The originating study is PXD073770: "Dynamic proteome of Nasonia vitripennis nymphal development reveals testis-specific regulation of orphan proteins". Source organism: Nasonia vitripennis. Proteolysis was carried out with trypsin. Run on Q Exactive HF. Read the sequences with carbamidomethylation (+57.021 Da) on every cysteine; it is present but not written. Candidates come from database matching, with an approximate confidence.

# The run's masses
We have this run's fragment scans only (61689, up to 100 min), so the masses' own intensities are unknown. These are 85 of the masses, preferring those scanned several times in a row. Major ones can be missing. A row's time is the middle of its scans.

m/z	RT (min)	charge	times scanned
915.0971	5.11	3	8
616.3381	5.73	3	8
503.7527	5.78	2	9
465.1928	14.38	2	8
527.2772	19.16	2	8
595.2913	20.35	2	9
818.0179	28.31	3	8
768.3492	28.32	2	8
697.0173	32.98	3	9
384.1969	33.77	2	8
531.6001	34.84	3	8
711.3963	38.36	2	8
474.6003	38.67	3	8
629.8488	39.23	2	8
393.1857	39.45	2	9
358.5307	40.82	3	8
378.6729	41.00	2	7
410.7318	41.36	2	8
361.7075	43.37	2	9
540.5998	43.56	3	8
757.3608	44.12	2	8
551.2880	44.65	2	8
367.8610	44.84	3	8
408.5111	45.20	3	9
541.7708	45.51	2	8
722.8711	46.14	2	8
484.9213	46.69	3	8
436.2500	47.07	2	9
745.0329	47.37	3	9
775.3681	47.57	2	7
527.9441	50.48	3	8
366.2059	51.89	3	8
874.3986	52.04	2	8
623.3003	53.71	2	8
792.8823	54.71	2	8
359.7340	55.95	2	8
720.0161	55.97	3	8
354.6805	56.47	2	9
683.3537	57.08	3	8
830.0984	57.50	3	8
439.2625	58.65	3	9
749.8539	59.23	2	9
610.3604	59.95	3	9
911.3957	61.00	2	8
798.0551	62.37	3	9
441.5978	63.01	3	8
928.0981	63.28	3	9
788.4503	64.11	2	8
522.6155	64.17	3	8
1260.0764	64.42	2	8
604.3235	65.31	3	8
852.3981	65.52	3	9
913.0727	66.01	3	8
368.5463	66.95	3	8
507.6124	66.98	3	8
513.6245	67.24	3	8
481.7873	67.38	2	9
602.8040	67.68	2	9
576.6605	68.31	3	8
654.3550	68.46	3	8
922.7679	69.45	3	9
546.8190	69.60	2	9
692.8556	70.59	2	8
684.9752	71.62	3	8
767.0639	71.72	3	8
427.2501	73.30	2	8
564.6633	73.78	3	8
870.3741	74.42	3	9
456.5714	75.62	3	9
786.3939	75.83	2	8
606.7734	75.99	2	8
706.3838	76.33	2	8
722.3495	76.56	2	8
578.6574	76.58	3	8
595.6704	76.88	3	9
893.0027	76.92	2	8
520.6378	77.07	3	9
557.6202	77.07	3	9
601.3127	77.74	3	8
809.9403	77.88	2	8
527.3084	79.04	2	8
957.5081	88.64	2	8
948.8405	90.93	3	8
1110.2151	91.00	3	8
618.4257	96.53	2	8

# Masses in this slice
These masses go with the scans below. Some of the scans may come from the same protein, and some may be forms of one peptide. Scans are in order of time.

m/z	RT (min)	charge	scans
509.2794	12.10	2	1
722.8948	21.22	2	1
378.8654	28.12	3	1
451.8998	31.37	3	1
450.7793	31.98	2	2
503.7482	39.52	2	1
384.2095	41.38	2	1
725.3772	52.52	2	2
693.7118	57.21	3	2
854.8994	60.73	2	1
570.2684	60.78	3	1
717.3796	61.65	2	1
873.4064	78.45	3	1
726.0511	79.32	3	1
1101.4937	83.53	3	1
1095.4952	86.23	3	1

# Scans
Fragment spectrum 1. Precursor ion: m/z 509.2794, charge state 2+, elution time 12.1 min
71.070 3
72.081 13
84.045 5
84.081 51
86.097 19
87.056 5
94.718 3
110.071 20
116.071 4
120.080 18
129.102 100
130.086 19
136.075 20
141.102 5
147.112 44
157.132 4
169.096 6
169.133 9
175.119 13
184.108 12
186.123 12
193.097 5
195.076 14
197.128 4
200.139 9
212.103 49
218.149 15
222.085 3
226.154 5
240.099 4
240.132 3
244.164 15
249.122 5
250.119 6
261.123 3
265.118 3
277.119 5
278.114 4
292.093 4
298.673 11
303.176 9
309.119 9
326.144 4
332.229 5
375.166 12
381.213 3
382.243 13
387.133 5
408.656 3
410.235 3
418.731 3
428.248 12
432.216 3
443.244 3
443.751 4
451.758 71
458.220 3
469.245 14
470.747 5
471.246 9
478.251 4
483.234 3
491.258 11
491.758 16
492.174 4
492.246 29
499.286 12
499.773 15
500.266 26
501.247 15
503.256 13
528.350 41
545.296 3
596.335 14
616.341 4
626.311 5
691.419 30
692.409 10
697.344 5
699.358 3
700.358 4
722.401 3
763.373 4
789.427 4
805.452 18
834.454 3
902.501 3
Fragment assignments: 147.112 y1 +K, 332.229 y3 +GK, 528.350 y5 +PV, 691.419 y6 +Y, 805.452 y7 +N, 902.501 y8 +P, 451.758 y8(2+), 212.103 b2 +NP, 326.144 b3 +N, 129.102 y1-18, 130.086 y1-17, 443.244 y8-17(2+), 195.076 b2-17, 309.119 b3-17, 87.056 a1, 184.108 a2, 499.773 prec-18(2+), 500.266 prec-17(2+), 375.166 PNY internal, 382.243 PVGK internal, 72.081 immonium V, 84.081 immonium K-17, 136.075 immonium Y
Peptide candidates:
  NPNYPVGKK isolated at M+1 (99%)
Source protein: Prostaglandin reductase 1 (A0A7M7PUE7)

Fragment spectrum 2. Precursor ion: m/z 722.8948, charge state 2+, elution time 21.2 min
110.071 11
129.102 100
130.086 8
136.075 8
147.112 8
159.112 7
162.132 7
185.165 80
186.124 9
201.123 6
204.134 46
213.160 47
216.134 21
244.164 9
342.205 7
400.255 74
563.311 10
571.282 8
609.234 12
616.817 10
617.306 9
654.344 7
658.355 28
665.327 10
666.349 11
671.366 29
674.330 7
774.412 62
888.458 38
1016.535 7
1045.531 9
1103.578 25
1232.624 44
Fragment assignments: 147.112 y1 +K, 204.134 y2 +G, 400.255 y4 +PV, 563.311 y5 +Y, 774.412 y7 +PN, 888.458 y8 +N, 1103.578 y10 +SK, 1232.624 y11 +E, 616.817 y11(2+), 666.349 y12(2+) +V, 213.160 b2 +IV, 342.205 b3 +E, 671.366 b6 +SKN, 1045.531 b9 +PNY, 129.102 y1-18, 130.086 y1-17, 186.124 y2-18, 654.344 b6-17, 185.165 a2, 216.134 SK internal, 571.282 PNYPV internal, 136.075 immonium Y
Peptide candidates:
  IVESKNPNYPVGK (99%)
Source protein: Prostaglandin reductase 1 (A0A7M7PUE7)

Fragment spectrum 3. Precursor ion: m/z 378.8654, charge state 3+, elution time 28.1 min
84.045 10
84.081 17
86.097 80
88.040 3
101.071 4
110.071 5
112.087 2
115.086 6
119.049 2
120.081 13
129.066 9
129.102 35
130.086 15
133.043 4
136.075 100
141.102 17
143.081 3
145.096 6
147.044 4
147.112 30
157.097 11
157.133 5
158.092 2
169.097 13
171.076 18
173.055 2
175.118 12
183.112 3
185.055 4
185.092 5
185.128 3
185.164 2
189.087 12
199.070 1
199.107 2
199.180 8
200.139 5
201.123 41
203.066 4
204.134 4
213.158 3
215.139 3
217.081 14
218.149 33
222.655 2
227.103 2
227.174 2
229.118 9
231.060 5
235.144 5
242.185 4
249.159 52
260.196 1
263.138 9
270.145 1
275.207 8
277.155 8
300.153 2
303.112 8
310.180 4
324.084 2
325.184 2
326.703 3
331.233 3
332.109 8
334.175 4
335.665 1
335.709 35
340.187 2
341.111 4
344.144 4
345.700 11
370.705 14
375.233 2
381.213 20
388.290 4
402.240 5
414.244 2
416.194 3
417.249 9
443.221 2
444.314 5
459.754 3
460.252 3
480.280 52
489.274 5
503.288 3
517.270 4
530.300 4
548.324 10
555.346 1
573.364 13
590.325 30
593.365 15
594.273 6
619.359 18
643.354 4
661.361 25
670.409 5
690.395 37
Fragment assignments: 147.112 y1 +K, 275.207 y2 +K, 388.290 y3 +L, 548.324 y4 +C, 619.359 y5 +A, 310.180 y5(2+), 690.395 y6 +A, 345.700 y6(2+), 402.240 y7(2+) +I, 459.754 y8(2+) +D, 517.270 y9(2+) +D, 217.081 b2 +TD, 332.109 b3 +D, 129.102 y1-18, 130.086 y1-17, 199.070 b2-18, 189.087 a2, 300.153 DIA internal, 303.112 AAC internal, 344.144 DDI internal, 416.194 IAAC internal, 84.081 immonium K-17, 86.097 immonium L/I, 88.040 immonium D, 133.043 immonium C(cam), 460.252 y8(2+) isotope
Peptide candidates:
  TDDIAACLKK (99%)
Source protein: Prostaglandin reductase 1 (A0A7M7PUE7)

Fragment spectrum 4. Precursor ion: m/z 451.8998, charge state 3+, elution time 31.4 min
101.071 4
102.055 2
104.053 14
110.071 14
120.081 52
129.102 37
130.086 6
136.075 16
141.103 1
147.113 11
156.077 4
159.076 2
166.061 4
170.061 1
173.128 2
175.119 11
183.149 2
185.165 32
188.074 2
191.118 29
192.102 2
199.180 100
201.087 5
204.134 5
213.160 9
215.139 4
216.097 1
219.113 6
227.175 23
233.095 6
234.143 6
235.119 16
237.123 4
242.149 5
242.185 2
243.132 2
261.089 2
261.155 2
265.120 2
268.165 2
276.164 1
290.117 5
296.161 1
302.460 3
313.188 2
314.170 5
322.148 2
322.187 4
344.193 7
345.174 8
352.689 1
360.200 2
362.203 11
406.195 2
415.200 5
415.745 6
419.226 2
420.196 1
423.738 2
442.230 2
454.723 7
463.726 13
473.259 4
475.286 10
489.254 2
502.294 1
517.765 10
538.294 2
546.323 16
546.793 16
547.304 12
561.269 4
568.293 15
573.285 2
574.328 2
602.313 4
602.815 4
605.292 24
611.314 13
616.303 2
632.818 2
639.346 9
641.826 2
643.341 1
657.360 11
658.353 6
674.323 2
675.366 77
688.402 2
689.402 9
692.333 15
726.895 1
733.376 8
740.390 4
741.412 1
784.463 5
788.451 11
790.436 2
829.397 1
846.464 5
Fragment assignments: 147.113 y1 +K, 204.134 y2 +G, 419.226 y4 +NT, 605.292 y6 +GE, 733.376 y7 +K, 846.464 y8 +L, 423.738 y8(2+), 489.254 y9(2+) +M, 517.765 y10(2+) +G, 568.293 y11(2+) +T, 641.826 y12(2+) +F, 219.113 b2 +AF, 129.102 y1-18, 130.086 y1-17, 632.818 y12-18(2+), 191.118 a2, 290.117 TGM internal, 102.055 immonium E, 104.053 immonium M, 120.081 immonium F
Peptide candidates:
  AFTGMLKGENTGK (99%)
Source protein: Prostaglandin reductase 1 (A0A7M7PUE7)

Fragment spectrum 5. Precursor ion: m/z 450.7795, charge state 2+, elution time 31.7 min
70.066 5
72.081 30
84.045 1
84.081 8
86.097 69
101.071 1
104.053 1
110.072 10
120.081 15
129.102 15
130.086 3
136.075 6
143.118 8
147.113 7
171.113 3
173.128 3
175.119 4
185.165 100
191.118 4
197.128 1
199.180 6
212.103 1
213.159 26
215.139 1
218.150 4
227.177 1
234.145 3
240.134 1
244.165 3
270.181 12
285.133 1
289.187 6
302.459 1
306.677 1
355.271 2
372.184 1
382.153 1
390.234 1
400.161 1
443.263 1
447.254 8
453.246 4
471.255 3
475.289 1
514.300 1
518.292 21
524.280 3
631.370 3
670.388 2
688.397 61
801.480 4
Fragment assignments: 147.113 y1 +K, 218.150 y2 +A, 289.187 y3 +A, 390.234 y4 +T, 447.254 y5 +G, 518.292 y6 +A, 631.370 y7 +I, 688.397 y8 +G, 801.480 y9 +I, 213.159 b2 +VI, 270.181 b3 +G, 129.102 y1-18, 130.086 y1-17, 670.388 y8-18, 185.165 a2, 143.118 IG-28 internal, 171.113 IG internal, 72.081 immonium V, 84.081 immonium K-17, 86.097 immonium L/I
Peptide candidates:
  VIGIAGTAAK (99%)
Source protein: Prostaglandin reductase 1 (A0A7M7PUE7)

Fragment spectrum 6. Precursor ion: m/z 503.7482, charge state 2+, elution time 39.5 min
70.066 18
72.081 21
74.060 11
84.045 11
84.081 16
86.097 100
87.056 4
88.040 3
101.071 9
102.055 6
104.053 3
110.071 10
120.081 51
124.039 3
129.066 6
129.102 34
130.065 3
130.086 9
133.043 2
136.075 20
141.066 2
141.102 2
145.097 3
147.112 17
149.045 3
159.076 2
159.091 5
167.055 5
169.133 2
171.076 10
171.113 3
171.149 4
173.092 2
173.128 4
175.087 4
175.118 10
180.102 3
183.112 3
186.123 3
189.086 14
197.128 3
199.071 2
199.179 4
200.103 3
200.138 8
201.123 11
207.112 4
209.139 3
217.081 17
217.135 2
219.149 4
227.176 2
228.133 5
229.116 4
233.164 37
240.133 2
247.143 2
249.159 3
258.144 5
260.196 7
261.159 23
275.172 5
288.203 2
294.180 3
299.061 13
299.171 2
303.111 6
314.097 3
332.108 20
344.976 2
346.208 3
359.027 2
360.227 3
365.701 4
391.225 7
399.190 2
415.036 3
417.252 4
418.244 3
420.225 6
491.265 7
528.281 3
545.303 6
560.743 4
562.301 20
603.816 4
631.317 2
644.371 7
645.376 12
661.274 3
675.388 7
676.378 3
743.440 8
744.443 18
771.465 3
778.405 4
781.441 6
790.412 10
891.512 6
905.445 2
Against scan 3, this peptide measures about 128.09 Da lighter. Shared peaks include that scan's b2, b3 and y1. Shifted by that mass: scan 3's y3 to 260.196 (y2 here), y4 to 420.225 (y3 here), y5 to 491.265 (y4 here), y6 to 562.301 (y5 here).
Fragment assignments: 147.112 y1 +K, 260.196 y2 +L, 420.225 y3 +C, 491.265 y4 +A, 562.301 y5 +A, 675.388 y6 +I, 790.412 y7 +D, 905.445 y8 +D, 217.081 b2 +TD, 332.108 b3 +D, 129.102 y1-18, 130.086 y1-17, 199.071 b2-18, 314.097 b3-18, 74.060 a1, 189.086 a2, 303.111 AAC internal, 84.081 immonium K-17, 86.097 immonium L/I, 88.040 immonium D, 133.043 immonium C(cam)
Peptide candidates:
  TDDIAACLK (99%)
Source protein: Prostaglandin reductase 1 (A0A7M7PUE7)
Likely also present: IFVVQAAQK/2 at m/z 502.30, with 261.159 b2, 275.172 y2, 346.208 y3, 360.227 b3, 545.303 y5, 644.371 y6, 743.440 y7

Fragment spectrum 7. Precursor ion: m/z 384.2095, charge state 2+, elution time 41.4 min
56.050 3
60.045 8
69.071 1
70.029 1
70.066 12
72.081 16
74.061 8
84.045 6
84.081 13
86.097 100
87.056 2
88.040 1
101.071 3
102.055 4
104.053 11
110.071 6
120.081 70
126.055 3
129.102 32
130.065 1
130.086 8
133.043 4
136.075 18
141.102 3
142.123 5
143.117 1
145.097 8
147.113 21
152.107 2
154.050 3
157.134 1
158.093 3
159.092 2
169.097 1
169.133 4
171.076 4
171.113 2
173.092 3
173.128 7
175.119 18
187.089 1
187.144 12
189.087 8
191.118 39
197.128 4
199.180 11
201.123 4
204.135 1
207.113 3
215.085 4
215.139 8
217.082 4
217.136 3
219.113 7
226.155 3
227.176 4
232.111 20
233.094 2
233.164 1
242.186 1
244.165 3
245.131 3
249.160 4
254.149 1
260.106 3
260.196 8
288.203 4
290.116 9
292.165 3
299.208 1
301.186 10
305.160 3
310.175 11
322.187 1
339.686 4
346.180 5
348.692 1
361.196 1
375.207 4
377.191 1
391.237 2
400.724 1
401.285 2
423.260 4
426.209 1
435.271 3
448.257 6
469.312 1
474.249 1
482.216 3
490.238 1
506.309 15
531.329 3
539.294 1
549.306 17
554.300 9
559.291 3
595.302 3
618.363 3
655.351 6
Compared with scan 4, the neutral mass is about 586.27 Da lighter. The peaks in common include that scan's b2 and y1. Shifted by that mass, divided by the ion's charge: scan 4's y8 to 260.196 (y2 here), y12(2+) to 348.692 (y6(2+) here).
Fragment assignments: 147.113 y1 +K, 260.196 y2 +L, 391.237 y3 +M, 448.257 y4 +G, 549.306 y5 +T, 348.692 y6(2+) +F, 219.113 b2 +AF, 129.102 y1-18, 130.086 y1-17, 242.186 y2-18, 339.686 y6-18(2+), 191.118 a2, 292.165 a3, 375.207 prec-18(2+), 217.136 ML-28 internal, 245.131 ML internal, 290.116 TGM internal, 74.061 immonium T, 84.081 immonium K-17, 86.097 immonium L/I, 104.053 immonium M, 120.081 immonium F
Peptide candidates:
  AFTGMLK (99%)
Source protein: Prostaglandin reductase 1 (A0A7M7PUE7)

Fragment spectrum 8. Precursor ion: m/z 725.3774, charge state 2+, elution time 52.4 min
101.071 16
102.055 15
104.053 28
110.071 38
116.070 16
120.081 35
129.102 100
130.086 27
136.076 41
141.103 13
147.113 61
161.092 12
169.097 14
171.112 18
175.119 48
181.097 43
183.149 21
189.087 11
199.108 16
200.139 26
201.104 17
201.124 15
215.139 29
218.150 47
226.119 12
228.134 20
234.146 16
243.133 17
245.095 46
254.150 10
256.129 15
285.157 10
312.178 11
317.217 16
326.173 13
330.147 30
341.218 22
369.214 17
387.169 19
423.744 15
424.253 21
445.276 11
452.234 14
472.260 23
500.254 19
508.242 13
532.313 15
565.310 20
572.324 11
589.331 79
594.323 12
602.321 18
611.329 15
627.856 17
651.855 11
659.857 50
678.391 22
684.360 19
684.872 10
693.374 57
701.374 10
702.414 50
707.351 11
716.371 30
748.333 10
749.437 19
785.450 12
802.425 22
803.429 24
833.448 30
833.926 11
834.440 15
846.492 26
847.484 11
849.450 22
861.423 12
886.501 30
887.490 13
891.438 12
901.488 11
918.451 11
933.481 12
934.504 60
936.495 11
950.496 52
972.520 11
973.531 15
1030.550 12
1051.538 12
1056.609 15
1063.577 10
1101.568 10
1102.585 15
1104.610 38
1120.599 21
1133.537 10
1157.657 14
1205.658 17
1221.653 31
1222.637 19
Fragment assignments: 147.113 y1 +K, 218.150 y2 +A, 317.217 y3 +V, 445.276 y4 +Q, 532.313 y5 +S, 589.331 y6 +G, 702.414 y7 +I, 849.450 y8 +M[Oxidation], 950.496 y9 +T, 1063.577 y10 +I, 1120.599 y11 +G, 1221.653 y12 +T, 611.329 y12(2+), 659.857 y13(2+) +P, 330.147 b3 +MPT, 387.169 b4 +G, 500.254 b5 +I, 748.333 b7 +TM[Oxidation], 861.423 b8 +I, 918.451 b9 +G, 1133.537 b11 +SQ, 129.102 y1-18, 130.086 y1-17, 200.139 y2-18, 201.124 y2-17, 785.450 y8-64, 886.501 y9-64, 933.481 y9-17, 1056.609 y11-64, 1102.585 y11-18, 1157.657 y12-64, 602.321 y12-18(2+), 627.856 y13-64(2+), 201.104 a2, 472.260 a5, 693.374 prec-64(2+), 716.371 prec-18(2+), 256.129 PTG internal, 369.214 PTGI internal, 101.071 immonium Q, 104.053 immonium M
Peptide candidates:
  MPTGITM[Oxidation]IGSQVAK (99%)
Source protein: Prostaglandin reductase 1 (A0A7M7PUE7)

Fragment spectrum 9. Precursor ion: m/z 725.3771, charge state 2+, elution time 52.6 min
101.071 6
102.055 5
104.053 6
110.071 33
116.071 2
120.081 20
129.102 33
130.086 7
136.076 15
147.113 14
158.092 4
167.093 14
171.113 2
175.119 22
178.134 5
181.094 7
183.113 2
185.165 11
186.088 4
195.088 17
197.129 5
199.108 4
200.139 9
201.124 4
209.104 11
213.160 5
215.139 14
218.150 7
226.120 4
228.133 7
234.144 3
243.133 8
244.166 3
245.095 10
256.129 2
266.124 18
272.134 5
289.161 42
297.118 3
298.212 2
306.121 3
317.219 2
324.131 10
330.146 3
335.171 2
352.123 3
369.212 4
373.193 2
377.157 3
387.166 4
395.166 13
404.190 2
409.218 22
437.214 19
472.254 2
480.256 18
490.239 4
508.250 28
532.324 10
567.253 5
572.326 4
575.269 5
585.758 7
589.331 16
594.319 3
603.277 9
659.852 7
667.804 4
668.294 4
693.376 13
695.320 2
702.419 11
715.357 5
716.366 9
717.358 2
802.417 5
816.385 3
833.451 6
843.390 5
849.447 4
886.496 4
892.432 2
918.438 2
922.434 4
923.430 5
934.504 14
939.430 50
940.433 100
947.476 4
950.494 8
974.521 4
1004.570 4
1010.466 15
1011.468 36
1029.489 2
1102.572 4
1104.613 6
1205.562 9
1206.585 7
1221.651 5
Same precursor as scan 8 and at about the same time. The peaks in common include scan 8's y2, y3, y6, y7, y8, y9, y12 and y13(2+).
Fragment assignments: 147.113 y1 +K, 218.150 y2 +A, 317.219 y3 +V, 589.331 y6 +GSQ, 702.419 y7 +I, 849.447 y8 +M[Oxidation], 950.494 y9 +T, 1221.651 y12 +TGI, 659.852 y13(2+) +P, 330.146 b3 +MPT, 387.166 b4 +G, 918.438 b9, 129.102 y1-18, 130.086 y1-17, 200.139 y2-18, 201.124 y2-17, 886.496 y9-64, 1102.572 y11-18, 693.376 prec-64(2+), 716.366 prec-18(2+), 101.071 immonium Q, 104.053 immonium M
Peptide candidates:
  MPTGITM[Oxidation]IGSQVAK (85%)
  M[Oxidation]PTGITMIGSQVAK (5%)
Source protein: Prostaglandin reductase 1 (A0A7M7PUE7)

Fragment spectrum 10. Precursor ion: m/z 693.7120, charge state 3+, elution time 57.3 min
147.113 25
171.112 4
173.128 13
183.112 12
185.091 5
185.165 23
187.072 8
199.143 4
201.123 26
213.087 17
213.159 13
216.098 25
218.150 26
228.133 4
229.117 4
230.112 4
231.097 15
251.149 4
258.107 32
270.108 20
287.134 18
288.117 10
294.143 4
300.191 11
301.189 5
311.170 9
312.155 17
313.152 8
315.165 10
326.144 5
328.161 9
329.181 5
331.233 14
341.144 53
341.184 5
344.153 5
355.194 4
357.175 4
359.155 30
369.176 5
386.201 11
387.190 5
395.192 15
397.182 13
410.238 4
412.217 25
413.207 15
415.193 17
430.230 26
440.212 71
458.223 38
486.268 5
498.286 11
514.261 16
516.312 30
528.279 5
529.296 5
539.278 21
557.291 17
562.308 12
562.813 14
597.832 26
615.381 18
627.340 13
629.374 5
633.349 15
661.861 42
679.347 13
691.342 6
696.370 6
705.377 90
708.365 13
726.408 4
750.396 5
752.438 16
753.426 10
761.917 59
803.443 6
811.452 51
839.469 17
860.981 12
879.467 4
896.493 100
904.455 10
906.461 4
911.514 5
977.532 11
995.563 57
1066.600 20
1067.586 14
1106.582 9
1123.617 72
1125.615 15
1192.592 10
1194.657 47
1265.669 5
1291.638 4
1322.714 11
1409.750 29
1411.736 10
Fragment assignments: 147.113 y1 +K, 218.150 y2 +A, 331.233 y3 +I, 516.312 y5 +GQ, 615.381 y6 +V, 752.438 y7 +H, 839.469 y8 +S, 896.493 y9 +G, 995.563 y10 +V, 498.286 y10(2+), 1066.600 y11 +A, 1123.617 y12 +G, 562.308 y12(2+), 1194.657 y13 +A, 597.832 y13(2+), 633.349 y14(2+) +A, 1322.714 y15 +G, 661.861 y15(2+), 1409.750 y16 +S, 705.377 y16(2+), 761.917 y17(2+) +I, 811.452 y18(2+) +V, 860.981 y19(2+) +V, 911.514 y20(2+) +T, 258.107 b3 +AGE, 359.155 b4 +T, 458.223 b5 +V, 557.291 b6 +V, 201.123 y2-17, 879.467 y9-17, 1106.582 y12-17, 696.370 y16-18(2+), 341.144 b4-18, 440.212 b5-18, 539.278 b6-18, 230.112 a3, 430.230 a5, 529.296 a6, 171.112 AV internal, 185.165 VI-28 internal, 187.072 GE internal, 199.143 VV internal, 213.087 ET-18 internal, 213.159 VI internal, 216.098 SGA internal, 228.133 GAV internal, 231.097 ET internal, 270.108 GET-18 internal, 287.134 SGAA internal, 288.117 GET internal, 300.191 TVV internal, 315.165 AVGS internal, 329.181 ISGA internal, 562.813 y12(2+) isotope
Peptide candidates:
  AGETVVISGAAGAVGSHVGQIAK (99%)
Source protein: Prostaglandin reductase 1 (A0A7M7PUE7)

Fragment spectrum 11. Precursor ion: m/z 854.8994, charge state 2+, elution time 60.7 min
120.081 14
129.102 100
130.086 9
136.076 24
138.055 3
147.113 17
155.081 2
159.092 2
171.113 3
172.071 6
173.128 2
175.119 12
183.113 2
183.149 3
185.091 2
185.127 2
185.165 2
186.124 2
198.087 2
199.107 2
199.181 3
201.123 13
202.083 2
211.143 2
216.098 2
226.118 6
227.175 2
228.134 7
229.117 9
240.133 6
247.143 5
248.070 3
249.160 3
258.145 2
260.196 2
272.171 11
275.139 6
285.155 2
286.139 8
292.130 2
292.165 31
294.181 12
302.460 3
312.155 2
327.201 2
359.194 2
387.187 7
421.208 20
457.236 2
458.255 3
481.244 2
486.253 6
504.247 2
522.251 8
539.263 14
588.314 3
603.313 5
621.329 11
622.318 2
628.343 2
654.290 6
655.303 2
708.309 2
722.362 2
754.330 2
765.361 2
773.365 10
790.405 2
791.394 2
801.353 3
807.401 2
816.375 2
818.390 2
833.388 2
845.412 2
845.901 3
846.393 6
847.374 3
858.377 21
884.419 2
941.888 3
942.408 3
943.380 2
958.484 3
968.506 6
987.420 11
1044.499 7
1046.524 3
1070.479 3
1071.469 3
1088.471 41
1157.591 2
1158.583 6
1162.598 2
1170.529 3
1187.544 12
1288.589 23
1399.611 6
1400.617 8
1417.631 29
Fragment assignments: 147.113 y1 +K, 294.181 y2 +F, 539.263 y4 +NM, 654.290 y5 +D, 801.353 y6 +F, 858.377 y7 +G, 987.420 y8 +E, 1088.471 y9 +T, 1187.544 y10 +V, 1288.589 y11 +T, 1417.631 y12 +E, 773.365 y13(2+) +K, 292.165 b2 +YK, 421.208 b3 +E, 522.251 b4 +T, 621.329 b5 +V, 1170.529 b10, 708.309 b12(2+) +NM, 129.102 y1-18, 130.086 y1-17, 1399.611 y12-18, 275.139 b2-17, 504.247 b4-18, 603.313 b5-18, 173.128 TV-28 internal, 183.113 TV-18 internal, 201.123 TV internal, 240.133 KE-18 internal, 258.145 KE internal, 359.194 KET internal, 387.187 VTEG internal, 120.081 immonium F, 136.076 immonium Y, 1400.617 y12-18 isotope
Peptide candidates:
  YKETVTEGFDNMFK (99%)
Source protein: Prostaglandin reductase 1 (A0A7M7PUE7)

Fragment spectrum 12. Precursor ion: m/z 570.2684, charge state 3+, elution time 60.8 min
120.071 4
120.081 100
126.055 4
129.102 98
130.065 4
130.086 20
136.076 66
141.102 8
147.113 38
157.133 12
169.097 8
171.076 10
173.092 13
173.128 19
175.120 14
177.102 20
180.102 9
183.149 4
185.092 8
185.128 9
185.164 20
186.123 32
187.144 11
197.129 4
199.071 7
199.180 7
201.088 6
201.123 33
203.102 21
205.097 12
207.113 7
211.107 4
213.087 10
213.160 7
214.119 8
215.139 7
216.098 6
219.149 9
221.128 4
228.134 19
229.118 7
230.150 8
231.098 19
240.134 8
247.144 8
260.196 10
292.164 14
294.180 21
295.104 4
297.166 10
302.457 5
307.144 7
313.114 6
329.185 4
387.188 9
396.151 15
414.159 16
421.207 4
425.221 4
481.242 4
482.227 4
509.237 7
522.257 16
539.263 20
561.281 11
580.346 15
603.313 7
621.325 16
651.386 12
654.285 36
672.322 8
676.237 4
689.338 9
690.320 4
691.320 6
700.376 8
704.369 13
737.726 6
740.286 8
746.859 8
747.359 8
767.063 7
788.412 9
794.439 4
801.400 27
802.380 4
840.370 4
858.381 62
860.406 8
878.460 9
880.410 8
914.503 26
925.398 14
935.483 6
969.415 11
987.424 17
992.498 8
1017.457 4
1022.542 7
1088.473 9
The same neutral mass as scan 11, in a different charge state and at about the same time. Shared peaks include scan 11's b5, y1, y2, y4, y5, y7, y8 and y9.
Fragment assignments: 147.113 y1 +K, 294.180 y2 +F, 425.221 y3 +M, 539.263 y4 +N, 654.285 y5 +D, 858.381 y7 +GF, 987.424 y8 +E, 1088.473 y9 +T, 292.164 b2 +YK, 421.207 b3 +E, 211.107 b3(2+), 522.257 b4 +T, 621.325 b5 +V, 129.102 y1-18, 130.086 y1-17, 840.370 y7-18, 969.415 y8-18, 603.313 b5-18, 704.369 b6-18, 387.188 VTEG internal, 120.081 immonium F, 136.076 immonium Y
Peptide candidates:
  YKETVTEGFDNMFK (99%)
Source protein: Prostaglandin reductase 1 (A0A7M7PUE7)

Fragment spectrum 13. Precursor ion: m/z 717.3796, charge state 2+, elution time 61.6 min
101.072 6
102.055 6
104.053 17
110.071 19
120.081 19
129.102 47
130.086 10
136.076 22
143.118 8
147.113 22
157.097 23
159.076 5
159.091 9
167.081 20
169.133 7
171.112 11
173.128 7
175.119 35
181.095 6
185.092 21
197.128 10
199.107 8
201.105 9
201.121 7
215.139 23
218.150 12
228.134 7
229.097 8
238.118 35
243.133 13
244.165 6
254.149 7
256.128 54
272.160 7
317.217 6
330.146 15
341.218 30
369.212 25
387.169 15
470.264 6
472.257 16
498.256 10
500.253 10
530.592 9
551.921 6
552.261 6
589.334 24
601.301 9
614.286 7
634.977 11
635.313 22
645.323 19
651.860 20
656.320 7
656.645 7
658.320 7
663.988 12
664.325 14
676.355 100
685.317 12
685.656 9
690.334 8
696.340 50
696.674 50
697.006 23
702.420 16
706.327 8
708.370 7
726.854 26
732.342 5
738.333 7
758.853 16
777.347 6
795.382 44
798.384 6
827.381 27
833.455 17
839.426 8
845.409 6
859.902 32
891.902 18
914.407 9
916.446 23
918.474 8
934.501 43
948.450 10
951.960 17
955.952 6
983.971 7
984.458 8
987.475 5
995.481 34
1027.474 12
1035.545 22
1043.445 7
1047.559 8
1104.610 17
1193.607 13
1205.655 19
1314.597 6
Against scan 9, the neutral mass is about 16.00 Da lighter. The peaks in common include that scan's b3, b4, y1, y2, y3, y6 and y7. Shifted by that mass, divided by the ion's charge: that scan's y8 to 833.455, y9 to 934.501, y12 to 1205.655, y13(2+) to 651.860.
Fragment assignments: 147.113 y1 +K, 218.150 y2 +A, 317.217 y3 +V, 589.334 y6 +GSQ, 702.420 y7 +I, 833.455 y8 +M, 934.501 y9 +T, 1104.610 y11 +GI, 1205.655 y12 +T, 651.860 y13(2+) +P, 229.097 b2 +MP, 330.146 b3 +T, 387.169 b4 +G, 500.253 b5 +I, 601.301 b6 +T, 732.342 b7 +M, 129.102 y1-18, 130.086 y1-17, 201.121 y2-17, 201.105 a2, 472.257 a5, 708.370 prec-18(2+), 101.072 immonium Q, 104.053 immonium M
Peptide candidates:
  MPTGITMIGSQVAK (99%)
Source protein: Prostaglandin reductase 1 (A0A7M7PUE7)

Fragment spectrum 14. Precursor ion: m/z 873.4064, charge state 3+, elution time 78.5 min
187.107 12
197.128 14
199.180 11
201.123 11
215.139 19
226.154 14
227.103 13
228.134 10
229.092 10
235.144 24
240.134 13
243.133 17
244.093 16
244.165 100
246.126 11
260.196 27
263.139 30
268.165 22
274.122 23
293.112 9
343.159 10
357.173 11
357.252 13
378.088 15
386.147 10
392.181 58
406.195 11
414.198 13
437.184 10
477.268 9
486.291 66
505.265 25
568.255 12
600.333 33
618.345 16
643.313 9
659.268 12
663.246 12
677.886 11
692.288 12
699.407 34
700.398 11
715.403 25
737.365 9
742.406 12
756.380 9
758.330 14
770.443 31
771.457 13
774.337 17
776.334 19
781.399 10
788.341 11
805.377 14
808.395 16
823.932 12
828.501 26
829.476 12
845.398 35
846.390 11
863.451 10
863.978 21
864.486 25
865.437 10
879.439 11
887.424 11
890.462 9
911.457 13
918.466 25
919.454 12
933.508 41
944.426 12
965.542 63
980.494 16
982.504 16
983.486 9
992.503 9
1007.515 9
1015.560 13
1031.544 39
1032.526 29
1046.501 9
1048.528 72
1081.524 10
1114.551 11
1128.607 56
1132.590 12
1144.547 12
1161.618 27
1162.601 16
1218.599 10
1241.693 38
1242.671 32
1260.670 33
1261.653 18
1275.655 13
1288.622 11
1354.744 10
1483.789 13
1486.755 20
Fragment assignments: 244.165 y2 +PK, 357.252 y3 +I, 486.291 y4 +E, 600.333 y5 +N, 699.407 y6 +V, 770.443 y7 +A, 933.508 y8 +Y, 1048.528 y9 +D, 1161.618 y10 +L, 1275.655 y11 +N, 187.107 b2 +VS, 663.246 b6, 776.334 b7 +I, 226.154 y2-18, 268.165 b3-18, 758.330 b7-18, 343.159 NLD internal, 357.173 NEI internal, 378.088 CGC internal, 392.181 LDY internal, 414.198 AVNE internal
Peptide candidates:
  VSVCGCISSYNNNLDYAVNEIPK isolated at M+2 (50%)
  VSVCGCISSYN[Deamidated]NNLDYAVNEIPK isolated at M+1 (25%)
  VSVCGCISSYNN[Deamidated]NLDYAVNEIPK isolated at M+1 (25%)
Source protein: Prostaglandin reductase 1 (A0A7M7PUE7)

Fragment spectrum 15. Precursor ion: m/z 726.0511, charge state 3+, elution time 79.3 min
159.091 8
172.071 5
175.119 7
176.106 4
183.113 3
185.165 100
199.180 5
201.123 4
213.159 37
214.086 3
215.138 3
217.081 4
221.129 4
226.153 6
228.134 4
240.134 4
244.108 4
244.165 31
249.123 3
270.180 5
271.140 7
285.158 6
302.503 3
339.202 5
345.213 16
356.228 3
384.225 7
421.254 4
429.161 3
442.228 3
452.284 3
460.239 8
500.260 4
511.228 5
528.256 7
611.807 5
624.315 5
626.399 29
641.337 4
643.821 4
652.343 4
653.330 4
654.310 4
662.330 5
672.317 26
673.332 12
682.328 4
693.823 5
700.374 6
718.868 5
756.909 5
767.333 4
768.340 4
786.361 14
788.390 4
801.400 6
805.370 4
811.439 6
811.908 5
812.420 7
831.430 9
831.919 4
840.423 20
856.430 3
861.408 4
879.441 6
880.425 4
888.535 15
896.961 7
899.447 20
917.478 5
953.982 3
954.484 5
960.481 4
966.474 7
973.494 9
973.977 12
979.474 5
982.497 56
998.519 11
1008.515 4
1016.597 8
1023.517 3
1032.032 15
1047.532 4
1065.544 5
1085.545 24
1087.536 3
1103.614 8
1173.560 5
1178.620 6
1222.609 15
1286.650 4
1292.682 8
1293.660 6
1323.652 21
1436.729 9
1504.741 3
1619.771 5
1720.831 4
Fragment assignments: 244.165 y2 +PK, 345.213 y3 +T, 460.239 y4 +D, 672.317 y6 +PD, 786.361 y7 +N, 899.447 y8 +L, 998.519 y9 +V, 1085.545 y10 +S, 1222.609 y11 +H, 611.807 y11(2+), 1323.652 y12 +T, 662.330 y12(2+), 1436.729 y13 +I, 718.868 y13(2+), 811.908 y14(2+) +W, 840.423 y15(2+) +G, 896.961 y16(2+) +L, 953.982 y17(2+) +N, 982.497 y18(2+) +G, 1032.032 y19(2+) +V, 213.159 b2 +IV, 270.180 b3 +G, 384.225 b4 +N, 1178.620 b11, 226.153 y2-18, 442.228 y4-18, 654.310 y6-18, 768.340 y7-18, 653.330 y12-18(2+), 831.919 y15-17(2+), 973.494 y18-18(2+), 973.977 y18-17(2+), 1023.517 y19-17(2+), 185.165 a2, 356.228 a4, 172.071 GN internal, 215.138 IT internal, 217.081 DT internal, 228.134 NL internal, 244.108 GW internal, 271.140 VGN internal, 285.158 GNL internal, 429.161 PDDT internal, 159.091 immonium W, 954.484 y17(2+) isotope
Peptide candidates:
  IVGNLGWITHSVLNPDDTPK (99%)
Source protein: Prostaglandin reductase 1 (A0A7M7PUE7)

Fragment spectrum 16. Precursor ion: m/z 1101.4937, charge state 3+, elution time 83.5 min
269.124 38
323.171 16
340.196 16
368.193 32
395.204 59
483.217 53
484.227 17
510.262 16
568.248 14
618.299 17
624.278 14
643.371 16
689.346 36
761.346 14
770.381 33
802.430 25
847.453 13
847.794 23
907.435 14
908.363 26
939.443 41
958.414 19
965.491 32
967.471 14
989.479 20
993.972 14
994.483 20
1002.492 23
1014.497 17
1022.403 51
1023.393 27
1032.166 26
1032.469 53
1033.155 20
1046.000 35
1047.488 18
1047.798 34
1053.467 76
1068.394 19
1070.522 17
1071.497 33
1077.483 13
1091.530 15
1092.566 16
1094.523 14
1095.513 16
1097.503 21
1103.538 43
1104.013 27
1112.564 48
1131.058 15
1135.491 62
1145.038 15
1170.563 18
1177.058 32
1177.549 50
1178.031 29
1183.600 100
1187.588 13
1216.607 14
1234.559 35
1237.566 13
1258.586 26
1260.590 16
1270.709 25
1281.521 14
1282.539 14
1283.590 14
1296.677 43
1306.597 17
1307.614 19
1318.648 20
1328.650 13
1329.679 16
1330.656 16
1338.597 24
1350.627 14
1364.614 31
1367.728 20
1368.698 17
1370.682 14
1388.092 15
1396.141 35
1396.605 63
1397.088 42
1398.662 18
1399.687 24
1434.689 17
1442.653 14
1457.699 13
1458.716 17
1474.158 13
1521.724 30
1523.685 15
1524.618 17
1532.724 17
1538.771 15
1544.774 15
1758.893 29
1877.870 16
Fragment assignments: 395.204 y3 +YGR, 624.278 y5 +ND, 908.363 y7 +HM[Oxidation], 1022.403 y8 +N, 1135.491 y9 +I, 568.248 y9(2+), 1234.559 y10 +V, 1434.689 y12 +SL, 1521.724 y13 +S, 761.346 y13(2+), 1877.870 y17, 939.443 y17(2+), 1046.000 y19(2+) +NV, 1177.058 y21(2+) +FD, 1258.586 y22(2+) +Y, 1338.597 y23(2+) +C, 1474.158 y26(2+) +GVD, 1077.483 y29(3+) +APN[Deamidated], 1396.605 b26(2+), 958.414 y8-64, 1071.497 y9-64, 1170.563 y10-64, 1370.682 y12-64, 1094.523 y20-18(2+), 1306.597 y23-64(2+), 1388.092 b26-17(2+)
Peptide candidates:
  AAPN[Deamidated]GVDCYFDNVGGEISSLVINHM[Oxidation]NDYGR isolated at M+1 (45%)
  AAPNGVDCYFDNVGGEISSLVINHM[Oxidation]NDYGR isolated at M+2 (40%)
  other (15%)
Source protein: Prostaglandin reductase 1 (A0A7M7PUE7)

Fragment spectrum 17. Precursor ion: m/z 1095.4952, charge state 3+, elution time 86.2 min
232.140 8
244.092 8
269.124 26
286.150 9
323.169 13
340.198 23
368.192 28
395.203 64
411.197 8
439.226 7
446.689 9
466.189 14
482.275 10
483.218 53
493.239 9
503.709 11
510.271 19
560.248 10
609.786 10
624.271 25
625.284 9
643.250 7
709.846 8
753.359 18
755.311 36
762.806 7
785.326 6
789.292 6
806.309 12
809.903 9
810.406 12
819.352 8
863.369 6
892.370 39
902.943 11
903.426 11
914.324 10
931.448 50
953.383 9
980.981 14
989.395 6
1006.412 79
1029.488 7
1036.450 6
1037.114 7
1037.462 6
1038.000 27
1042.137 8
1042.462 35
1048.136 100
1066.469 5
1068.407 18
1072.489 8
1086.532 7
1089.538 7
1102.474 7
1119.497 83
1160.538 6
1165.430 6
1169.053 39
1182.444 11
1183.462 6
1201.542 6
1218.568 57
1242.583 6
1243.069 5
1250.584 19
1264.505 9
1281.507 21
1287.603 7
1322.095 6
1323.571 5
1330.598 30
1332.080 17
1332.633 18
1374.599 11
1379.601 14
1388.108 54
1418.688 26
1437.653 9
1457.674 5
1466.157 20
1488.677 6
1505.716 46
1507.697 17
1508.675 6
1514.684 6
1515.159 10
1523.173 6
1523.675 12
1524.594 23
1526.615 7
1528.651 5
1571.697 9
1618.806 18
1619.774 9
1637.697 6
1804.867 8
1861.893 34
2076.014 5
Fragment assignments: 232.140 y2 +GR, 395.203 y3 +Y, 624.271 y5 +ND, 755.311 y6 +M, 892.370 y7 +H, 446.689 y7(2+), 1006.412 y8 +N, 503.709 y8(2+), 1119.497 y9 +I, 560.248 y9(2+), 1218.568 y10 +V, 609.786 y10(2+), 1418.688 y12 +SL, 709.846 y12(2+), 1505.716 y13 +S, 753.359 y13(2+), 1618.806 y14 +I, 809.903 y14(2+), 1804.867 y16 +GE, 902.943 y16(2+), 1861.893 y17 +G, 931.448 y17(2+), 980.981 y18(2+) +V, 1038.000 y19(2+) +N, 1169.053 y21(2+) +FD, 1250.584 y22(2+) +Y, 1330.598 y23(2+) +C, 1437.653 y25(2+) +VD, 1466.157 y26(2+) +G, 1523.173 y27(2+) +N, 1571.697 y28(2+) +P, 1048.136 y28(3+), 411.197 b5, 510.271 b6 +V, 625.284 b7 +D, 785.326 b8 +C, 1388.108 b26(2+), 989.395 y8-17, 1102.474 y9-17, 1201.542 y10-17, 1488.677 y13-17, 1029.488 y19-17(2+), 1160.538 y21-17(2+), 1514.684 y27-17(2+), 493.239 b6-17, 1322.095 b25-18(2+), 1379.601 b26-17(2+), 482.275 a6, 244.092 GGE internal, 269.124 PNG internal, 368.192 PNGV internal, 483.218 PNGVD internal, 643.250 PNGVDC internal, 810.406 y14(2+) isotope, 1523.675 y27(2+) isotope
Peptide candidates:
  AAPNGVDCYFDNVGGEISSLVINHMNDYGR (99%)
Source protein: Prostaglandin reductase 1 (A0A7M7PUE7)

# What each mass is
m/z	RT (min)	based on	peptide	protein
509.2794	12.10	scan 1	NPNYPVGKK isolated at M+1	Prostaglandin reductase 1 (A0A7M7PUE7)
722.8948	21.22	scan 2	IVESKNPNYPVGK	Prostaglandin reductase 1 (A0A7M7PUE7)
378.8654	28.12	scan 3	TDDIAACLKK	Prostaglandin reductase 1 (A0A7M7PUE7)
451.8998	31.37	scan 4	AFTGMLKGENTGK	Prostaglandin reductase 1 (A0A7M7PUE7)
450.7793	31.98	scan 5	VIGIAGTAAK	Prostaglandin reductase 1 (A0A7M7PUE7)
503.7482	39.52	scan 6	TDDIAACLK	Prostaglandin reductase 1 (A0A7M7PUE7)
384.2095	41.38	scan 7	AFTGMLK	Prostaglandin reductase 1 (A0A7M7PUE7)
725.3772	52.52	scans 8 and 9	MPTGITM[Oxidation]IGSQVAK	Prostaglandin reductase 1 (A0A7M7PUE7)
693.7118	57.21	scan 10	AGETVVISGAAGAVGSHVGQIAK	Prostaglandin reductase 1 (A0A7M7PUE7)
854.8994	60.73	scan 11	YKETVTEGFDNMFK	Prostaglandin reductase 1 (A0A7M7PUE7)
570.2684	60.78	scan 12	YKETVTEGFDNMFK	Prostaglandin reductase 1 (A0A7M7PUE7)
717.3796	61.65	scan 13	MPTGITMIGSQVAK	Prostaglandin reductase 1 (A0A7M7PUE7)
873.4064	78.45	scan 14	VSVCGCISSYNNNLDYAVNEIPK isolated at M+2 (uncertain)	Prostaglandin reductase 1 (A0A7M7PUE7)
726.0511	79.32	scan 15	IVGNLGWITHSVLNPDDTPK	Prostaglandin reductase 1 (A0A7M7PUE7)
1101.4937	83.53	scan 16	AAPN[Deamidated]GVDCYFDNVGGEISSLVINHM[Oxidation]NDYGR isolated at M+1 (uncertain)	Prostaglandin reductase 1 (A0A7M7PUE7)
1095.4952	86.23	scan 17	AAPNGVDCYFDNVGGEISSLVINHMNDYGR	Prostaglandin reductase 1 (A0A7M7PUE7)

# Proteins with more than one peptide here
- Scans 1, 2, 3, 4, 5, 6, 7, 8, 9, 10, 11, 12, 13, 14, 15, 16 and 17: 13 peptides of Prostaglandin reductase 1 (A0A7M7PUE7). These scans cover residues 57-104, 149-171, 177-186, 204-266 and 311-337 of its 342 residues.